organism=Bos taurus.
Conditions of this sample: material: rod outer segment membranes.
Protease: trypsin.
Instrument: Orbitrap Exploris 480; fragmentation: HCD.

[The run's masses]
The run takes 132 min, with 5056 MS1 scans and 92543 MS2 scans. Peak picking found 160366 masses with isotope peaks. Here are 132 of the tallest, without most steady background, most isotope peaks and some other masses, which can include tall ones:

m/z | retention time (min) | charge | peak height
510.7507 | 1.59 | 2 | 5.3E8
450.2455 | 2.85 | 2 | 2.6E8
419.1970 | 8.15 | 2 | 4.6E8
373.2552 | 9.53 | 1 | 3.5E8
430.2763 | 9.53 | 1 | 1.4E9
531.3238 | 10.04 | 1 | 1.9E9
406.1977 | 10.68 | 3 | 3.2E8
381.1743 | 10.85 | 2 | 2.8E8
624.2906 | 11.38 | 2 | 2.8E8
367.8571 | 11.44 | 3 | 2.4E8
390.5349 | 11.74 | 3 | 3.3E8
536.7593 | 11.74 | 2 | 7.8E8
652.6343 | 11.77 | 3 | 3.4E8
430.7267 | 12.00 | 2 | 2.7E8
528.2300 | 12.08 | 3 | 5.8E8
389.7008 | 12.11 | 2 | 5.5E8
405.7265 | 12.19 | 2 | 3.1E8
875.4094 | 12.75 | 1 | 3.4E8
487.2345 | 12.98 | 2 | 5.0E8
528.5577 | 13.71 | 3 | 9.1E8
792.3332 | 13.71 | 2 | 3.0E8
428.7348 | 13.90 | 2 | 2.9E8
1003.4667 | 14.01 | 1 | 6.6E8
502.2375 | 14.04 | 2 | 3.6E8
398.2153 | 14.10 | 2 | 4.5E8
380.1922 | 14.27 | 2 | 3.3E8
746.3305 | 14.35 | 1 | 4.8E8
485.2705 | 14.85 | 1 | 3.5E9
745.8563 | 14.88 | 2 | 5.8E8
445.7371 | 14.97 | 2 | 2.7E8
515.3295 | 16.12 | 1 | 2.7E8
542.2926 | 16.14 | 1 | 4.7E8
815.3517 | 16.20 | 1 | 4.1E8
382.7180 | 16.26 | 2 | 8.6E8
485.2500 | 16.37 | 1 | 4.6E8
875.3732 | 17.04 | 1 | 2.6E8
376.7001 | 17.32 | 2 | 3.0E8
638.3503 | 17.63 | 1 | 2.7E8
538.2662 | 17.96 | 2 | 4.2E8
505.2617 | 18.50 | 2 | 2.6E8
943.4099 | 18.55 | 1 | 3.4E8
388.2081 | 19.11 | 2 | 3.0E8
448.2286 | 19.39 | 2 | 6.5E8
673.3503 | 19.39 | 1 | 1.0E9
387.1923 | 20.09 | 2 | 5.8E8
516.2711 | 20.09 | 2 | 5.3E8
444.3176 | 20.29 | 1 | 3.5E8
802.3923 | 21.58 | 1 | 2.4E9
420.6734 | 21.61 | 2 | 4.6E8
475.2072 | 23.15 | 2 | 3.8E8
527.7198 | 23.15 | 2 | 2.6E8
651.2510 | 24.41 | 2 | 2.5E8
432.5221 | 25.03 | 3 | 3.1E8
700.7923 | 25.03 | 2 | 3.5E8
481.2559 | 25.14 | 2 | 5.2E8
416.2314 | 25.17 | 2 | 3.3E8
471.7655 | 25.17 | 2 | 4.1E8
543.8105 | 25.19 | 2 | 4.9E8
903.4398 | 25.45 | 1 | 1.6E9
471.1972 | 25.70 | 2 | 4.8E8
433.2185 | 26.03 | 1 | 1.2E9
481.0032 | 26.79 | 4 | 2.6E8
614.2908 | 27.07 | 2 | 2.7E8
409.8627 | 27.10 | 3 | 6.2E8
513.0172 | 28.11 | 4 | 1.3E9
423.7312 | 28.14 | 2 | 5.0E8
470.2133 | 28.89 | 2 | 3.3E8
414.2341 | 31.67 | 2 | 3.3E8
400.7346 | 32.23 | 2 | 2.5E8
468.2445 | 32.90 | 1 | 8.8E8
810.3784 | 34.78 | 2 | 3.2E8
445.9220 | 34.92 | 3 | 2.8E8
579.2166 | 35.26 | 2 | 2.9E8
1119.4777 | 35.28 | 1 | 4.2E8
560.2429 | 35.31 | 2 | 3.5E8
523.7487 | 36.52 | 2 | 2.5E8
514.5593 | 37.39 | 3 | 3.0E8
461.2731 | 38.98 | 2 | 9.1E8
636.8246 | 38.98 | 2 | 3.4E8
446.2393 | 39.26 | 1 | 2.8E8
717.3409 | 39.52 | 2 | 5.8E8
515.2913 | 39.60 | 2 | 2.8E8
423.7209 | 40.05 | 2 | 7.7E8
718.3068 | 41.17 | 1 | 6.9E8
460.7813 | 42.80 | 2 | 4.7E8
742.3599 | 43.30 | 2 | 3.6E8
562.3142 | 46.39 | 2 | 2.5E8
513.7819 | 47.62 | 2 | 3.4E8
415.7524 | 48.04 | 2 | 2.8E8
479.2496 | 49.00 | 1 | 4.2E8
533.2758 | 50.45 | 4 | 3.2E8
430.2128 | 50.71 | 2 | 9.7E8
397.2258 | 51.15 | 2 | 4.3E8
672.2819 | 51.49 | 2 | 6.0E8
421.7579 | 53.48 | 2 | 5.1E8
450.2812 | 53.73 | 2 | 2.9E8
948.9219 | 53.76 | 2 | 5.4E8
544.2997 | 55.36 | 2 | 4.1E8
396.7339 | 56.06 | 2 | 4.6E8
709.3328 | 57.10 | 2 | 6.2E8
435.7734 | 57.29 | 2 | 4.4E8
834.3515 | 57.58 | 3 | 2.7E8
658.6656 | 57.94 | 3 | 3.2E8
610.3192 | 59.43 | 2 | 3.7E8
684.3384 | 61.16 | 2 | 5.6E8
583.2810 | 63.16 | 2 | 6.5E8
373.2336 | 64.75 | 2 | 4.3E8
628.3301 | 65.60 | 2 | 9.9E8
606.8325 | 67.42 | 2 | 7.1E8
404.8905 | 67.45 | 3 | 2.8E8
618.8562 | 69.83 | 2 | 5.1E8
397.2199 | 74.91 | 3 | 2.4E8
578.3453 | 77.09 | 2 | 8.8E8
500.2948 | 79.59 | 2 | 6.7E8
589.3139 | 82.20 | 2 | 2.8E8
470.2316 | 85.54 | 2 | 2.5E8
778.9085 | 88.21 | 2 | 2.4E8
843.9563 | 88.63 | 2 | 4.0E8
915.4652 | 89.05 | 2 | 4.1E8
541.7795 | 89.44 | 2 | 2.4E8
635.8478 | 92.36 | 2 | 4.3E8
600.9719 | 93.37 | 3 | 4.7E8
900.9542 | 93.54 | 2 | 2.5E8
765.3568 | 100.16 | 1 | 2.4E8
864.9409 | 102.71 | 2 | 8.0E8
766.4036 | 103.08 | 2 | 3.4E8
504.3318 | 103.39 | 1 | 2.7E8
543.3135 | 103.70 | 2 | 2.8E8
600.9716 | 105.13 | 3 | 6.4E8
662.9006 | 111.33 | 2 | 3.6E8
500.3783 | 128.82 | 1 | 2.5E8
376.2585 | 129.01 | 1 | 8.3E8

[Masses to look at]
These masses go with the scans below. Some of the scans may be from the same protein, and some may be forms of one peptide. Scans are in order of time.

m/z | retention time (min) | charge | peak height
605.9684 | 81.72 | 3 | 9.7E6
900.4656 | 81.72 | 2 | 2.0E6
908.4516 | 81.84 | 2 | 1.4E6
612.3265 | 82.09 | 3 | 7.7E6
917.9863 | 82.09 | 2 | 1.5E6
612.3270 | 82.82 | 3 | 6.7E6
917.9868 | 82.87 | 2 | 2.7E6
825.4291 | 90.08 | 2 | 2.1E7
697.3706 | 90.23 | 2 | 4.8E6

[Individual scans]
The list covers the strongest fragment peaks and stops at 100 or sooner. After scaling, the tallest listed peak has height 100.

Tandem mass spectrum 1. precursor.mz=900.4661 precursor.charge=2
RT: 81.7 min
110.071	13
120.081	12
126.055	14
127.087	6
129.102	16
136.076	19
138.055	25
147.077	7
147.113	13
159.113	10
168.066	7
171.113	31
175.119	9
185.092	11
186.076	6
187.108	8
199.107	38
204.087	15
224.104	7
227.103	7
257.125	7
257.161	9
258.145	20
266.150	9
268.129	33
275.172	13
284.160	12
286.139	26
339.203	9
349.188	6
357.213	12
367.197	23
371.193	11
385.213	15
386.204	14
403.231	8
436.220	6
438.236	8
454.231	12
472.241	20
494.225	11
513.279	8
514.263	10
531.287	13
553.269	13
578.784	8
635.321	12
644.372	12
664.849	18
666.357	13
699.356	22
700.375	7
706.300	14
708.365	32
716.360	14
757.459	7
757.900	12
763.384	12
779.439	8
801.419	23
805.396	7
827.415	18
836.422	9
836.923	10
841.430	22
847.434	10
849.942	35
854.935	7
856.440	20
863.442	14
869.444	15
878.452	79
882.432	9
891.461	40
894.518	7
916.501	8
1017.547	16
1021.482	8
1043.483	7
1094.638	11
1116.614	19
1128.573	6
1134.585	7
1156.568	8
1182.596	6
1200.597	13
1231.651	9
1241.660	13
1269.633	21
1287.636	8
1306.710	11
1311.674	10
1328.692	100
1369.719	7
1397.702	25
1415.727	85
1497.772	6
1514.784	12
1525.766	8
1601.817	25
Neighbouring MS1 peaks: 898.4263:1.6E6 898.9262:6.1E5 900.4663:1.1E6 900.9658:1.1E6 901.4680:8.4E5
Ions assigned: 110.07 = imm(H), 129.10 = y1-H2O, 147.11 = y1, 159.11 = internal-SV-CO, 171.11 = a2, 185.09 = internal-PS, 187.11 = internal-SV, 199.11 = b2, 257.13 = internal-QQ, 257.16 = y2-H2O, 258.15 = a3, 266.15 = internal-PSV-H2O, 268.13 = b3-H2O, 275.17 = y2, 284.16 = internal-PSV, 286.14 = b3, 357.21 = a4, 367.20 = b4-H2O, 371.19 = internal-PSVS, 385.21 = b4, 386.20 = y3-NH3, 403.23 = y3, 454.23 = b5-H2O, 472.24 = b5, 513.28 = y4-H2O, 514.26 = y4-NH3, 531.29 = y4, 578.78 = b11 2+, 635.32 = b12 2+, 644.37 = y5, 664.85 = y11 2+, 699.36 = b13 2+, 706.30 = b7, 708.37 = y12 2+, 757.46 = y6, 757.90 = y13 2+, 763.38 = b14 2+, 801.42 = y14 2+, 827.42 = b15 2+, 841.43 = y15-NH3 2+, 849.94 = y15 2+, 891.46 = prec-H2O 2+, 894.52 = y7, 1043.48 = b10, 1094.64 = y9, 1128.57 = a11, 1156.57 = b11, 1231.65 = y10, 1269.63 = b12, 1311.67 = y11-NH3, 1328.69 = y11, 1397.70 = b13, 1415.73 = y12, 1497.77 = y13-NH3, 1514.78 = y13, 1525.77 = b14, 1601.82 = y14
Peptide call: TPSVSPDVTHLLQQQK with a sodium ion in place of a proton (+21.982 Da) (unlocalised) - fairly high, 90%

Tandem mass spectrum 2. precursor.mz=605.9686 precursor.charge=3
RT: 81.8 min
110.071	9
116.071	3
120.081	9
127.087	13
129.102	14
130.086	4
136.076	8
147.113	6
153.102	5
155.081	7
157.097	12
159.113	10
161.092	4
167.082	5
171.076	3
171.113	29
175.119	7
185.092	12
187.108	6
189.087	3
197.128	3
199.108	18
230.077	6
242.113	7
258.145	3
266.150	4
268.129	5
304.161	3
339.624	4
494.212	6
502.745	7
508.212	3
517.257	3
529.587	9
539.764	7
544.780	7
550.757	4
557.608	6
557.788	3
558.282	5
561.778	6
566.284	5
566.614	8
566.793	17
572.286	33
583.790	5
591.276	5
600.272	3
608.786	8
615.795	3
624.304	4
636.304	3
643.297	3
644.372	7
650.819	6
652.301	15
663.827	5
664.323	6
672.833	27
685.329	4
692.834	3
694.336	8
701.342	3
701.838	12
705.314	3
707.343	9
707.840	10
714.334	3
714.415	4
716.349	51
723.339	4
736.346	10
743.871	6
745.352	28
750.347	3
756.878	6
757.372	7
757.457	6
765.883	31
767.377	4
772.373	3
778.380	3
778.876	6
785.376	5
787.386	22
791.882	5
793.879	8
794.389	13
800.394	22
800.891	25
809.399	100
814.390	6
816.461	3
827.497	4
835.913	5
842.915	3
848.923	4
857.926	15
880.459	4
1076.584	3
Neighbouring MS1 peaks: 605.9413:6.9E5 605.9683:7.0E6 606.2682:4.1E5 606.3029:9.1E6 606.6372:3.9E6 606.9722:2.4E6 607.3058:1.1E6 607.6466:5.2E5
Ions assigned: none
Peptide call: no peptide assigned

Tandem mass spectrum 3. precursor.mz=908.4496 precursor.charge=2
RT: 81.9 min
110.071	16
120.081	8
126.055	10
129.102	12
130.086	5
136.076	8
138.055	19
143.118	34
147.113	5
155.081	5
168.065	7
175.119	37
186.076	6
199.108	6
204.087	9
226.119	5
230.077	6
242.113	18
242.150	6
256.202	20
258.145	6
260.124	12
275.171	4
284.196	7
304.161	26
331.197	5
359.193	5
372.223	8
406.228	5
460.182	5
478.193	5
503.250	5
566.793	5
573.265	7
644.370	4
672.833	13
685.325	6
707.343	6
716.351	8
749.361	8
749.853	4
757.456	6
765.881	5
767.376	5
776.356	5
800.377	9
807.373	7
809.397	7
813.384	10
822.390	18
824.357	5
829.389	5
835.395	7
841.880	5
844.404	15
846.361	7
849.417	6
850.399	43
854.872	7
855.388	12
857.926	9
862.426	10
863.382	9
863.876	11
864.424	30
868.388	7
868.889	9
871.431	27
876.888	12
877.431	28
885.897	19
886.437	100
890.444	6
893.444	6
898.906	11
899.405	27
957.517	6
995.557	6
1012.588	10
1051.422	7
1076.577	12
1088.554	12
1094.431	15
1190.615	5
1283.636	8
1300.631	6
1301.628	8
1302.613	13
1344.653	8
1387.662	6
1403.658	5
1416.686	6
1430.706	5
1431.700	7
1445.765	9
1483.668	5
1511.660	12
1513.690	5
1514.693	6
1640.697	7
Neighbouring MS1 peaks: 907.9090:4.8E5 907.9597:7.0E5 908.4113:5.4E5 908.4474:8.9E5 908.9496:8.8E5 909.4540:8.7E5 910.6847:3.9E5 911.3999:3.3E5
Ions assigned: 110.07 = imm(H), 129.10 = y1-H2O, 130.09 = y1-NH3, 147.11 = y1, 199.11 = b2, 258.15 = a3, 275.17 = y2, 644.37 = y5, 672.83 = y11 2+, 707.34 = b13 2+, 716.35 = y12 2+, 757.46 = y6, 765.88 = y13 2+, 809.40 = y14 2+, 835.40 = b15 2+, 849.42 = y15-NH3 2+, 857.93 = y15 2+, 995.56 = y8, 1344.65 = y11, 1431.70 = y12
Peptide call: TPSVSPDVTHLLQQQK and a calcium ion in place of two protons (+37.947 Da), position not fixed by the fragments - low, 40%

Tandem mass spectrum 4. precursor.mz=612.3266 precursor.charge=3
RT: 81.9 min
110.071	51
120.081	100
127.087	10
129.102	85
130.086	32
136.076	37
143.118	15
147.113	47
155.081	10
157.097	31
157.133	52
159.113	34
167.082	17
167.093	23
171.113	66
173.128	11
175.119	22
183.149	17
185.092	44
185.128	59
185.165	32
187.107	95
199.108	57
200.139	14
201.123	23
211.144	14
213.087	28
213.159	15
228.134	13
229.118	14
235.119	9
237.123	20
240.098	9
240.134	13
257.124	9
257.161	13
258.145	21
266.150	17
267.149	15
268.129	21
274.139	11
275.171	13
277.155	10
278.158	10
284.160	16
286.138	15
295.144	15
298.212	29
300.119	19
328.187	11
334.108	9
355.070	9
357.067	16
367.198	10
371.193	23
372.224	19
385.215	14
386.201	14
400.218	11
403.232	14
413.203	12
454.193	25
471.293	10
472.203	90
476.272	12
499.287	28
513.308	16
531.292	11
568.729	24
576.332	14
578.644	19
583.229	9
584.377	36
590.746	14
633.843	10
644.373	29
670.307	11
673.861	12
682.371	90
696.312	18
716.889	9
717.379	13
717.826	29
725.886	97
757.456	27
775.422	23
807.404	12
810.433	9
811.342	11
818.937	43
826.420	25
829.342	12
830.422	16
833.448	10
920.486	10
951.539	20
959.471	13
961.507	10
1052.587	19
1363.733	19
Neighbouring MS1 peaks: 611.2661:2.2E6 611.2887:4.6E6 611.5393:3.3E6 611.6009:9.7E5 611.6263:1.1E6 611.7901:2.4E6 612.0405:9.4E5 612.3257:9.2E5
Against scan 1, this peptide measures about 35.04 Da heavier. Recurring here: scan 1's b2, b3, y1, y2, y3, y4, y5 and y6. Moved by the same mass, divided by the ion's charge: that scan's y11 to 1363.73, y11 2+ to 682.37, y12 2+ to 725.89, y13 2+ to 775.42, y14 2+ to 818.94.
Ions assigned: 110.07 = imm(H), 129.10 = y1-H2O, 130.09 = y1-NH3, 147.11 = y1, 171.11 = a2, 199.11 = b2, 257.16 = y2-H2O, 258.15 = a3, 266.15 = y4 2+, 268.13 = b3-H2O, 274.14 = internal-SVS, 275.17 = y2, 284.16 = internal-PSV, 286.14 = b3, 300.12 = internal-SPD, 367.20 = b4-H2O, 371.19 = internal-PSVS, 386.20 = y3-NH3, 403.23 = y3, 413.20 = internal-PDVT, 476.27 = y7 2+, 531.29 = y4, 576.33 = y9 2+, 578.64 = y15 3+, 633.84 = y10 2+, 644.37 = y5, 673.86 = y11-NH3 2+, 682.37 = y11 2+, 717.38 = y12-NH3 2+, 725.89 = y12 2+, 757.46 = y6, 775.42 = y13 2+, 818.94 = y14 2+, 951.54 = y7, 1052.59 = y8, 1363.73 = y11
Peptide call: TPSVSPDVTH[+57.0215]LLQQQK - fairly high, 90%

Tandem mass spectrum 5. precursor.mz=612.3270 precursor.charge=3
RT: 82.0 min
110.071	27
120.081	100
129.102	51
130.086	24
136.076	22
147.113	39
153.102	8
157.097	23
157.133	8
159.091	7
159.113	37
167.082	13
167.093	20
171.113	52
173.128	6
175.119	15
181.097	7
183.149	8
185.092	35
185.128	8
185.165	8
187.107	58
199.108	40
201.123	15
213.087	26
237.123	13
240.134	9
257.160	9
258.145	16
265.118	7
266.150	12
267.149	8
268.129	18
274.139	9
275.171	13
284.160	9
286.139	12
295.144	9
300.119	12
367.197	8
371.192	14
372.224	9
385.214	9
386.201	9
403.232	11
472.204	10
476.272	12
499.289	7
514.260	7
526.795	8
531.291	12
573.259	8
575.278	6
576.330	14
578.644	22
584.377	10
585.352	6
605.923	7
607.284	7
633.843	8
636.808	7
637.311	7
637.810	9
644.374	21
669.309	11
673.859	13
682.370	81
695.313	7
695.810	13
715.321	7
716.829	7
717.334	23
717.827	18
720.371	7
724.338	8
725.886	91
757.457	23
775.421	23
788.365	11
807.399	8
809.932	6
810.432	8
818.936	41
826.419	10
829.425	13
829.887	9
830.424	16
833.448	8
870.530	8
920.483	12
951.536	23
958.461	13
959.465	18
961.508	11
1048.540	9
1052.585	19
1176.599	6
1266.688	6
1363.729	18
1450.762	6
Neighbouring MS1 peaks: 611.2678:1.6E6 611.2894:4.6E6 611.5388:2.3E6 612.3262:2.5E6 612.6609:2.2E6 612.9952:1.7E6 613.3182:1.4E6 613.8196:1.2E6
The same precursor as scan 4 and at about the same time. The peaks in common include that scan's y9 2+, y10 2+, y11, y11 2+, y12 2+, y13 2+, y14 2+ and y15 3+.
Ions assigned: 110.07 = imm(H), 129.10 = y1-H2O, 130.09 = y1-NH3, 147.11 = y1, 157.10 = internal-PS-CO, 159.11 = internal-SV-CO, 167.08 = internal-PS-H2O, 171.11 = a2, 173.13 = internal-VT-CO, 181.10 = b2-H2O, 185.09 = internal-PS, 187.11 = internal-SV, 199.11 = b2, 201.12 = internal-VT, 213.09 = internal-PD, 257.16 = y2-H2O, 258.15 = a3, 266.15 = y4 2+, 268.13 = b3-H2O, 274.14 = internal-SVS, 275.17 = y2, 284.16 = internal-PSV, 286.14 = b3, 300.12 = internal-SPD, 367.20 = b4-H2O, 371.19 = internal-PSVS, 386.20 = y3-NH3, 403.23 = y3, 476.27 = y7 2+, 514.26 = y4-NH3, 526.80 = y8 2+, 531.29 = y4, 576.33 = y9 2+, 578.64 = y15 3+, 607.28 = internal-PDVTH[+57.0215], 633.84 = y10 2+, 644.37 = y5, 673.86 = y11-NH3 2+, 682.37 = y11 2+, 720.37 = internal-PDVTH[+57.0215]L, 725.89 = y12 2+, 757.46 = y6, 775.42 = y13 2+, 809.93 = y14-H2O 2+, 810.43 = y14-H2O 2+ 13C, 818.94 = y14 2+, 951.54 = y7, 1052.59 = y8, 1266.69 = y10, 1363.73 = y11, 1450.76 = y12
Peptide call: TPSVSPDVTH[+57.0215]LLQQQK - fairly high, 90%

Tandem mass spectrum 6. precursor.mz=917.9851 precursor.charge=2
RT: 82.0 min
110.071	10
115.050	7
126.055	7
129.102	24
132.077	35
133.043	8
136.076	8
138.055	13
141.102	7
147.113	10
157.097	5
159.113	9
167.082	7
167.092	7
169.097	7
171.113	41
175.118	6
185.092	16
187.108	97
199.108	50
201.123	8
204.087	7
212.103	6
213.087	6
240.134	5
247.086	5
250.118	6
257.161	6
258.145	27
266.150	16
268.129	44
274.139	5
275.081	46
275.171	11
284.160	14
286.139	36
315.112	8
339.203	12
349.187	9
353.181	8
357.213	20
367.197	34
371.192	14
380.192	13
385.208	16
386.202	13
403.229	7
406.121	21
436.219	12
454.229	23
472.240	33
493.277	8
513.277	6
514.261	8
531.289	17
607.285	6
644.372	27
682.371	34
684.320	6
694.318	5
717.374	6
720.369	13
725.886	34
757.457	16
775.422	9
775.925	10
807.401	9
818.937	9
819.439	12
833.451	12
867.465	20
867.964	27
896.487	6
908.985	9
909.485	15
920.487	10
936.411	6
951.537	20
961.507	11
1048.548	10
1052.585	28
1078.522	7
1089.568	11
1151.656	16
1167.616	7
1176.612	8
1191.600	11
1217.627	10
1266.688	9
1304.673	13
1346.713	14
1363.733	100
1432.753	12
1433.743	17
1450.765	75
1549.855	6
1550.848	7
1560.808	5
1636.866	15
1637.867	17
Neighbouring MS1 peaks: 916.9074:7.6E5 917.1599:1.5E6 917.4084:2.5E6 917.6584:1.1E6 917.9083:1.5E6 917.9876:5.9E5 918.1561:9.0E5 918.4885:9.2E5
The same neutral mass as scan 4, at another charge and at about the same time. Shared peaks include scan 4's y6, y7, y8, y11, y11 2+, y12 2+, y13 2+ and y14 2+.
Ions assigned: 110.07 = imm(H), 129.10 = y1-H2O, 147.11 = y1, 157.10 = internal-PS-CO, 159.11 = internal-SV-CO, 167.08 = internal-PS-H2O, 169.10 = internal-SV-H2O, 171.11 = a2, 185.09 = internal-PS, 187.11 = internal-SV, 199.11 = b2, 201.12 = internal-VT, 213.09 = internal-PD, 257.16 = y2-H2O, 258.15 = a3, 266.15 = internal-PSV-H2O, 268.13 = b3-H2O, 274.14 = internal-SVS, 275.17 = y2, 284.16 = internal-PSV, 286.14 = b3, 357.21 = a4, 367.20 = b4-H2O, 371.19 = internal-PSVS, 385.21 = b4, 386.20 = y3-NH3, 403.23 = y3, 454.23 = b5-H2O, 472.24 = b5, 513.28 = y4-H2O, 514.26 = y4-NH3, 531.29 = y4, 607.29 = internal-PDVTH[+57.0215], 644.37 = y5, 682.37 = y11 2+, 684.32 = b7, 717.37 = y12-NH3 2+, 720.37 = internal-PDVTH[+57.0215]L, 725.89 = y12 2+, 757.46 = y6, 775.42 = y13 2+, 775.93 = y13 2+ 13C, 818.94 = y14 2+, 819.44 = y14 2+ 13C, 867.47 = y15 2+, 867.96 = y15 2+ 13C, 908.99 = prec-H2O 2+, 909.49 = prec-H2O 2+ 13C, 951.54 = y7, 1052.59 = y8, 1078.52 = b10, 1151.66 = y9, 1191.60 = b11, 1266.69 = y10, 1304.67 = b12, 1346.71 = y11-NH3, 1363.73 = y11, 1432.75 = b13, 1433.74 = y12-NH3, 1450.77 = y12, 1560.81 = b14, 1636.87 = y14, 1637.87 = y14 13C
Peptide call: TPSVSPDVTH[+57.0215]LLQQQK - fairly high, 90%

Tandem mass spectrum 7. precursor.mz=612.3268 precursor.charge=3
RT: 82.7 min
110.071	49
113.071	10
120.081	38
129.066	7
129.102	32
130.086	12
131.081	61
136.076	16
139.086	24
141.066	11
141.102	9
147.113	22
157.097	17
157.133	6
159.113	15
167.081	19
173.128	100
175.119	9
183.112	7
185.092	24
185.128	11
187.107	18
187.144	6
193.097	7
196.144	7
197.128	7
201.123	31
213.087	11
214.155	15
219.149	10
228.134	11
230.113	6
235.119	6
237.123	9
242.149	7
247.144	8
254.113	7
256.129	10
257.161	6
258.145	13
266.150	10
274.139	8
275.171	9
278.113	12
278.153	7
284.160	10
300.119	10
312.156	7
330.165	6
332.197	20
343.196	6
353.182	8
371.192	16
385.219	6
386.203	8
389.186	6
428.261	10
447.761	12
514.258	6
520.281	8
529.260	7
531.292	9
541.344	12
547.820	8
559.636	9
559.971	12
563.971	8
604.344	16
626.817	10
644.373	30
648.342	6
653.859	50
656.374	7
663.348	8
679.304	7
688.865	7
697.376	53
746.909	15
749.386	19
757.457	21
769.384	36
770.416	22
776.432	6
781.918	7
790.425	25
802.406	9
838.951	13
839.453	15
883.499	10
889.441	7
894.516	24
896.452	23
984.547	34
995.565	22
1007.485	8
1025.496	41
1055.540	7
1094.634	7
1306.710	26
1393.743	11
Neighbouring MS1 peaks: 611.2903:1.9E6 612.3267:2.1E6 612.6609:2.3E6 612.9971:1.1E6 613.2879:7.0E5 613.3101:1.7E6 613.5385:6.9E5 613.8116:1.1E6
The same precursor as scan 5. A modification may sit on another residue here, which would move the fragments between the two sites. The peaks in common include that scan's y1, y2, y4, y4 2+, y5 and y6.
Ions assigned: 110.07 = imm(H), 129.10 = y1-H2O, 130.09 = y1-NH3, 131.08 = a1, 147.11 = y1, 228.13 = a2, 256.13 = b2, 257.16 = y2-H2O, 258.15 = y2-NH3, 266.15 = y4 2+, 274.14 = internal-SVS, 275.17 = y2, 284.16 = internal-PSV, 300.12 = internal-SPD, 312.16 = internal-PDV, 371.19 = internal-PSVS, 385.22 = y3-H2O, 386.20 = y3-NH3, 447.76 = y7 2+, 514.26 = y4-NH3, 529.26 = b5, 531.29 = y4, 547.82 = y9 2+, 559.64 = y15 3+, 559.97 = y15 3+ 13C, 644.37 = y5, 653.86 = y11 2+, 663.35 = internal-PDVTHL, 688.87 = y12-NH3 2+, 697.38 = y12 2+, 746.91 = y13 2+, 757.46 = y6, 781.92 = y14-NH3 2+, 790.43 = y14 2+, 838.95 = y15 2+, 839.45 = y15 2+ 13C, 894.52 = y7, 995.57 = y8, 1094.63 = y9, 1306.71 = y11, 1393.74 = y12
Peptide call: [+57.0215]-TPSVSPDVTHLLQQQK - medium, 70%

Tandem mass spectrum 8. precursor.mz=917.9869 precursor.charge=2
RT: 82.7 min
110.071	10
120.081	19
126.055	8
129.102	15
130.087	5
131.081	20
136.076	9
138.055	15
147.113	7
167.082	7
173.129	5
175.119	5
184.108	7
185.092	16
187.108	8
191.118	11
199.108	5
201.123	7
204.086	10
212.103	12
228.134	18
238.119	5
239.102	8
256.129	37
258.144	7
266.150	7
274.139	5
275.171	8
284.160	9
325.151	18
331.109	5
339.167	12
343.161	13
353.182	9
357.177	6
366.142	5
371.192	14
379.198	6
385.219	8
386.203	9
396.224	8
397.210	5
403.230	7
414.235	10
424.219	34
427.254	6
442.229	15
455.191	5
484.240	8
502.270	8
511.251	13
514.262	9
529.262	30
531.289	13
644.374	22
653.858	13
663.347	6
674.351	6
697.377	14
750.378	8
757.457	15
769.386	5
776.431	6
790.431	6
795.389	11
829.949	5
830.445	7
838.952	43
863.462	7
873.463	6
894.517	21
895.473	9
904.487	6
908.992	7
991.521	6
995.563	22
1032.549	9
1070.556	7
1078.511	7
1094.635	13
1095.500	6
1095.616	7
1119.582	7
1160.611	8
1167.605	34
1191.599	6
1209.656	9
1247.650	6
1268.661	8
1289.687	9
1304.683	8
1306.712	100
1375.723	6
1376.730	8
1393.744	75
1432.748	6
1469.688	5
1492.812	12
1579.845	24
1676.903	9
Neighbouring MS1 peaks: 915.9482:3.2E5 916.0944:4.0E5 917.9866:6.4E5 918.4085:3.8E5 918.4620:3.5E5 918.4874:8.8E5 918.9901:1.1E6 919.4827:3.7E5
Same neutral mass as scan 5, in a different charge state. A modification may sit on another residue here, which would move the fragments between the two sites. The peaks in common include scan 5's y1, y2, y3, y4, y5 and y6.
Ions assigned: 110.07 = imm(H), 129.10 = y1-H2O, 130.09 = y1-NH3, 131.08 = a1, 147.11 = y1, 167.08 = internal-PS-H2O, 173.13 = internal-VT-CO, 185.09 = internal-PS, 187.11 = internal-SV, 201.12 = internal-VT, 228.13 = a2, 238.12 = b2-H2O, 256.13 = b2, 258.14 = y2-NH3, 266.15 = internal-PSV-H2O, 274.14 = internal-SVS, 275.17 = y2, 284.16 = internal-PSV, 325.15 = b3-H2O, 343.16 = b3, 371.19 = internal-PSVS, 385.22 = y3-H2O, 386.20 = y3-NH3, 403.23 = y3, 414.24 = a4, 424.22 = b4-H2O, 442.23 = b4, 511.25 = b5-H2O, 514.26 = y4-NH3, 529.26 = b5, 531.29 = y4, 644.37 = y5, 653.86 = y11 2+, 663.35 = internal-PDVTHL, 697.38 = y12 2+, 757.46 = y6, 790.43 = y14 2+, 829.95 = y15-H2O 2+, 830.45 = y15-NH3 2+, 838.95 = y15 2+, 894.52 = y7, 995.56 = y8, 1078.51 = b10, 1094.64 = y9, 1191.60 = b11, 1209.66 = y10, 1289.69 = y11-NH3, 1304.68 = b12, 1306.71 = y11, 1375.72 = y12-H2O, 1376.73 = y12-NH3, 1393.74 = y12, 1432.75 = b13, 1492.81 = y13, 1579.85 = y14, 1676.90 = y15
Peptide call: [+57.0215]-TPSVSPDVTHLLQQQK - medium, 75%

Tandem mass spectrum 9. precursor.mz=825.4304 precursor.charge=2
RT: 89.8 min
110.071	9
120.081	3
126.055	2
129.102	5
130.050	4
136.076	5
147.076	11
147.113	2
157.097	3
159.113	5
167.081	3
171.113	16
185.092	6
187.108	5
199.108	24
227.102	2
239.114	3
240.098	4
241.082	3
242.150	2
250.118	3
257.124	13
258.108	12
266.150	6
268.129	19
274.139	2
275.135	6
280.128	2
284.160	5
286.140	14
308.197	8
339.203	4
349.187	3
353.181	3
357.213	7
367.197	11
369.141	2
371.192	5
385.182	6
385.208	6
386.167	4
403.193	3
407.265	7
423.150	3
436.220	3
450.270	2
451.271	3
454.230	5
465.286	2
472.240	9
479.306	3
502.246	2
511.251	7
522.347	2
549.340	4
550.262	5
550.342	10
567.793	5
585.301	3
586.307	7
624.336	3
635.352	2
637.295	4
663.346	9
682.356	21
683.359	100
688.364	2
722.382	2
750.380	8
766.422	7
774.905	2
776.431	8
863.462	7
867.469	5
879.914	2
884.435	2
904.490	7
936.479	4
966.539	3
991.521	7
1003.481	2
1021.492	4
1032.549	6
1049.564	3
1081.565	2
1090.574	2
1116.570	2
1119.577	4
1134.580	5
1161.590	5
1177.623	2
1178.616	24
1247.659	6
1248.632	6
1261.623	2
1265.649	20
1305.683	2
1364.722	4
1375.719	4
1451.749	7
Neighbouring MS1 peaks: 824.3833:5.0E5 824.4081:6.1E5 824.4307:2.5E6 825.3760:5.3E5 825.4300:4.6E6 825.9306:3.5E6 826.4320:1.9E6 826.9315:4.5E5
Compared with scan 6, this peptide measures about 185.11 Da lighter. Recurring here: that scan's b2, b3, b4 and b5. Moved by the same mass: that scan's b13 to 1247.66 (b12 here), b14 to 1375.72 (b13 here), y7 to 766.42 (y6 here), y8 to 867.47 (y7 here), y9 to 966.54 (y8 here).
Ions assigned: 110.07 = imm(H), 130.05 = y1-NH3, 147.08 = y1, 157.10 = internal-PS-CO, 159.11 = internal-SV-CO, 167.08 = internal-PS-H2O, 171.11 = a2, 185.09 = internal-PS, 187.11 = internal-SV, 199.11 = b2, 239.11 = internal-TH, 242.15 = internal-LQ, 257.12 = y2-H2O, 258.11 = y2-NH3, 266.15 = internal-PSV-H2O, 268.13 = b3-H2O, 274.14 = internal-SVS, 275.14 = y2, 284.16 = internal-PSV, 286.14 = b3, 357.21 = a4, 367.20 = b4-H2O, 371.19 = internal-PSVS, 385.18 = y3-H2O, 385.21 = b4, 386.17 = y3-NH3, 403.19 = y3, 454.23 = b5-H2O, 472.24 = b5, 502.25 = b10-H2O 2+, 511.25 = b10 2+, 550.26 = internal-PDVTH, 567.79 = b11 2+, 624.34 = b12 2+, 663.35 = internal-PDVTHL, 688.36 = b13 2+, 766.42 = y6, 774.91 = y14 2+, 867.47 = y7, 884.44 = b9, 966.54 = y8, 1003.48 = b10-H2O, 1021.49 = b10, 1081.57 = y9, 1116.57 = b11-H2O, 1134.58 = b11, 1161.59 = y10-NH3, 1178.62 = y10, 1247.66 = b12, 1248.63 = y11-NH3, 1265.65 = y11, 1364.72 = y12, 1375.72 = b13, 1451.75 = y13
Peptide call: TPSVSPDVTHLLQQQ - high, 99%

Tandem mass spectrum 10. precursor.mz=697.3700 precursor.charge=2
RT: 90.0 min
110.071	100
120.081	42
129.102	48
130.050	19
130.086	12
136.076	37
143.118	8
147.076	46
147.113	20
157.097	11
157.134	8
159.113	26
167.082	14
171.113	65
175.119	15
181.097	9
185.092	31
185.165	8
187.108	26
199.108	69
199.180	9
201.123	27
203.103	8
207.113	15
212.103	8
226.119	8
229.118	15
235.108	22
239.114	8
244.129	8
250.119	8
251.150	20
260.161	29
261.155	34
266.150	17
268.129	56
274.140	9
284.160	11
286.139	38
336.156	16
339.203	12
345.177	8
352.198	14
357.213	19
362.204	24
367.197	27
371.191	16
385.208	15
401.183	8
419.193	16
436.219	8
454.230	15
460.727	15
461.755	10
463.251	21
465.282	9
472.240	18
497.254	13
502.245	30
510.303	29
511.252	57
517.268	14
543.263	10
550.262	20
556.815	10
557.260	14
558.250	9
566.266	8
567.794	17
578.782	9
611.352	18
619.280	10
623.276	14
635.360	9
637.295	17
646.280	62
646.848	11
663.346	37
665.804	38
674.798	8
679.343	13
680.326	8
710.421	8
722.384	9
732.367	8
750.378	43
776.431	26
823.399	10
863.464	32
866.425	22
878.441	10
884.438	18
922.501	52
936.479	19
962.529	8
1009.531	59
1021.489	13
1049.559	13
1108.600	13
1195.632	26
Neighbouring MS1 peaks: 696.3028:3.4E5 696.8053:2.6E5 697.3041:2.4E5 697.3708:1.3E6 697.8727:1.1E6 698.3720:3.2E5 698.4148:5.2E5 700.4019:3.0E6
Compared with scan 9, the neutral mass is about 256.12 Da lighter. Shared peaks include that scan's b3, b4, b5, b9, b10, b10 2+, b11 2+ and y1. Moved by the same mass: scan 9's y6 to 510.30 (y4 here), y7 to 611.35 (y5 here), y8 to 710.42 (y6 here), y10 to 922.50 (y8 here), y11 to 1009.53 (y9 here).
Ions assigned: 110.07 = imm(H), 130.05 = y1-NH3, 147.08 = y1, 157.10 = internal-PS-CO, 159.11 = internal-SV-CO, 167.08 = internal-PS-H2O, 171.11 = a2, 181.10 = b2-H2O, 185.09 = internal-PS, 187.11 = internal-SV, 199.11 = b2, 201.12 = internal-VT, 239.11 = internal-TH, 251.15 = internal-HL, 260.16 = y2, 266.15 = internal-PSV-H2O, 268.13 = b3-H2O, 274.14 = internal-SVS, 284.16 = internal-PSV, 286.14 = b3, 352.20 = internal-THL, 357.21 = a4, 367.20 = b4-H2O, 371.19 = internal-PSVS, 385.21 = b4, 454.23 = b5-H2O, 461.76 = y8 2+, 465.28 = internal-THLL, 472.24 = b5, 502.25 = b10-H2O 2+, 510.30 = y4, 511.25 = b10 2+, 550.26 = internal-PDVTH, 567.79 = b11 2+, 611.35 = y5, 646.85 = y12 2+, 663.35 = internal-PDVTHL, 710.42 = y6, 866.43 = b9-H2O, 884.44 = b9, 922.50 = y8, 1009.53 = y9, 1021.49 = b10, 1108.60 = y10, 1195.63 = y11
Peptide call: TPSVSPDVTHLLQ - high, 99%

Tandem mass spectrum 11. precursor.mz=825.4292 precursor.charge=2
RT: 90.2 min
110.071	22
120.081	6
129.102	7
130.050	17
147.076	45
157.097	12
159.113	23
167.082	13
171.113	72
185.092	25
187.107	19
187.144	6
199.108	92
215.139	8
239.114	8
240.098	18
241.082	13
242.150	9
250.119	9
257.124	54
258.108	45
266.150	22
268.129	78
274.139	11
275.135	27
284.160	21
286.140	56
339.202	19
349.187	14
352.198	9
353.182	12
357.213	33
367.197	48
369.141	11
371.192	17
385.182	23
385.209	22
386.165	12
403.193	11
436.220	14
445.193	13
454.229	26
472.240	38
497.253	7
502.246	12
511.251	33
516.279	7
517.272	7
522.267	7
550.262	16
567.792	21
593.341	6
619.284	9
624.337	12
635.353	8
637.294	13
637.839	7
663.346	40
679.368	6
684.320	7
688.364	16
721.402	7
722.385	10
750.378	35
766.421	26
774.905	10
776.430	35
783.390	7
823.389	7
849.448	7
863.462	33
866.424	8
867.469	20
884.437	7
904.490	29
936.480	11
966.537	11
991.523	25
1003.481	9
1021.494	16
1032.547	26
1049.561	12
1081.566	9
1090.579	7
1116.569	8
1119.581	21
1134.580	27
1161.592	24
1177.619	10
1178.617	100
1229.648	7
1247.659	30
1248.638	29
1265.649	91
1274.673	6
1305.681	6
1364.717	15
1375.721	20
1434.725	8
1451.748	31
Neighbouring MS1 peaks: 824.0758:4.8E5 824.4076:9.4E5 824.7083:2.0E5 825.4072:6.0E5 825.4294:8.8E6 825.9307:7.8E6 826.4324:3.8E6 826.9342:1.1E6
The same precursor as scan 9 and at about the same time. The peaks in common include scan 9's y7, y8, y9, y10, y11, y12, y13 and y14 2+.
Ions assigned: 110.07 = imm(H), 130.05 = y1-NH3, 147.08 = y1, 157.10 = internal-PS-CO, 159.11 = internal-SV-CO, 167.08 = internal-PS-H2O, 171.11 = a2, 185.09 = internal-PS, 187.11 = internal-SV, 199.11 = b2, 239.11 = internal-TH, 242.15 = internal-LQ, 257.12 = y2-H2O, 258.11 = y2-NH3, 266.15 = internal-PSV-H2O, 268.13 = b3-H2O, 274.14 = internal-SVS, 275.14 = y2, 284.16 = internal-PSV, 286.14 = b3, 352.20 = internal-THL, 357.21 = a4, 367.20 = b4-H2O, 371.19 = internal-PSVS, 385.18 = y3-H2O, 385.21 = b4, 386.17 = y3-NH3, 403.19 = y3, 454.23 = b5-H2O, 472.24 = b5, 502.25 = b10-H2O 2+, 511.25 = b10 2+, 516.28 = y4, 550.26 = internal-PDVTH, 567.79 = b11 2+, 624.34 = b12 2+, 663.35 = internal-PDVTHL, 684.32 = b7, 688.36 = b13 2+, 766.42 = y6, 774.91 = y14 2+, 783.39 = b8, 866.42 = b9-H2O, 867.47 = y7, 884.44 = b9, 966.54 = y8, 1003.48 = b10-H2O, 1021.49 = b10, 1081.57 = y9, 1116.57 = b11-H2O, 1134.58 = b11, 1161.59 = y10-NH3, 1178.62 = y10, 1229.65 = b12-H2O, 1247.66 = b12, 1265.65 = y11, 1364.72 = y12, 1375.72 = b13, 1434.73 = y13-NH3, 1451.75 = y13
Peptide call: TPSVSPDVTHLLQQQ - high, 99%

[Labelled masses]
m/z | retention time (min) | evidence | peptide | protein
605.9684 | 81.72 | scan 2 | no label | -
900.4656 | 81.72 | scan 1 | TPSVSPDVTHLLQQQK with a sodium ion in place of a proton (+21.982 Da) (unlocalised) | ABCA4
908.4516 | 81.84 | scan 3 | TPSVSPDVTHLLQQQK with a calcium ion in place of two protons (+37.947 Da); the site is not settled (only a guess) | ABCA4, if the peptide is right
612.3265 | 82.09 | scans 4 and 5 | TPSVSPDVTH[+57.0215]LLQQQK | ABCA4
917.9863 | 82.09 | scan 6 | TPSVSPDVTH[+57.0215]LLQQQK | ABCA4
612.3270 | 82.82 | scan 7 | [+57.0215]-TPSVSPDVTHLLQQQK (uncertain) | ABCA4, if the peptide is right
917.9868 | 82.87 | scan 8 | [+57.0215]-TPSVSPDVTHLLQQQK (uncertain) | ABCA4, if the peptide is right
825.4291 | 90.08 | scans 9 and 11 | TPSVSPDVTHLLQQQ | ABCA4
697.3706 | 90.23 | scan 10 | TPSVSPDVTHLLQ | ABCA4

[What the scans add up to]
- Scans 1, 4, 5, 6, 9, 10 and 11: 3 peptides of Retinal-specific phospholipid-transporting ATPase ABCA4 (ABCA4, F1MWM0). These scans cover residues 1461-1476 of its 2281 residues. Scans 3, 7 and 8 may belong here too.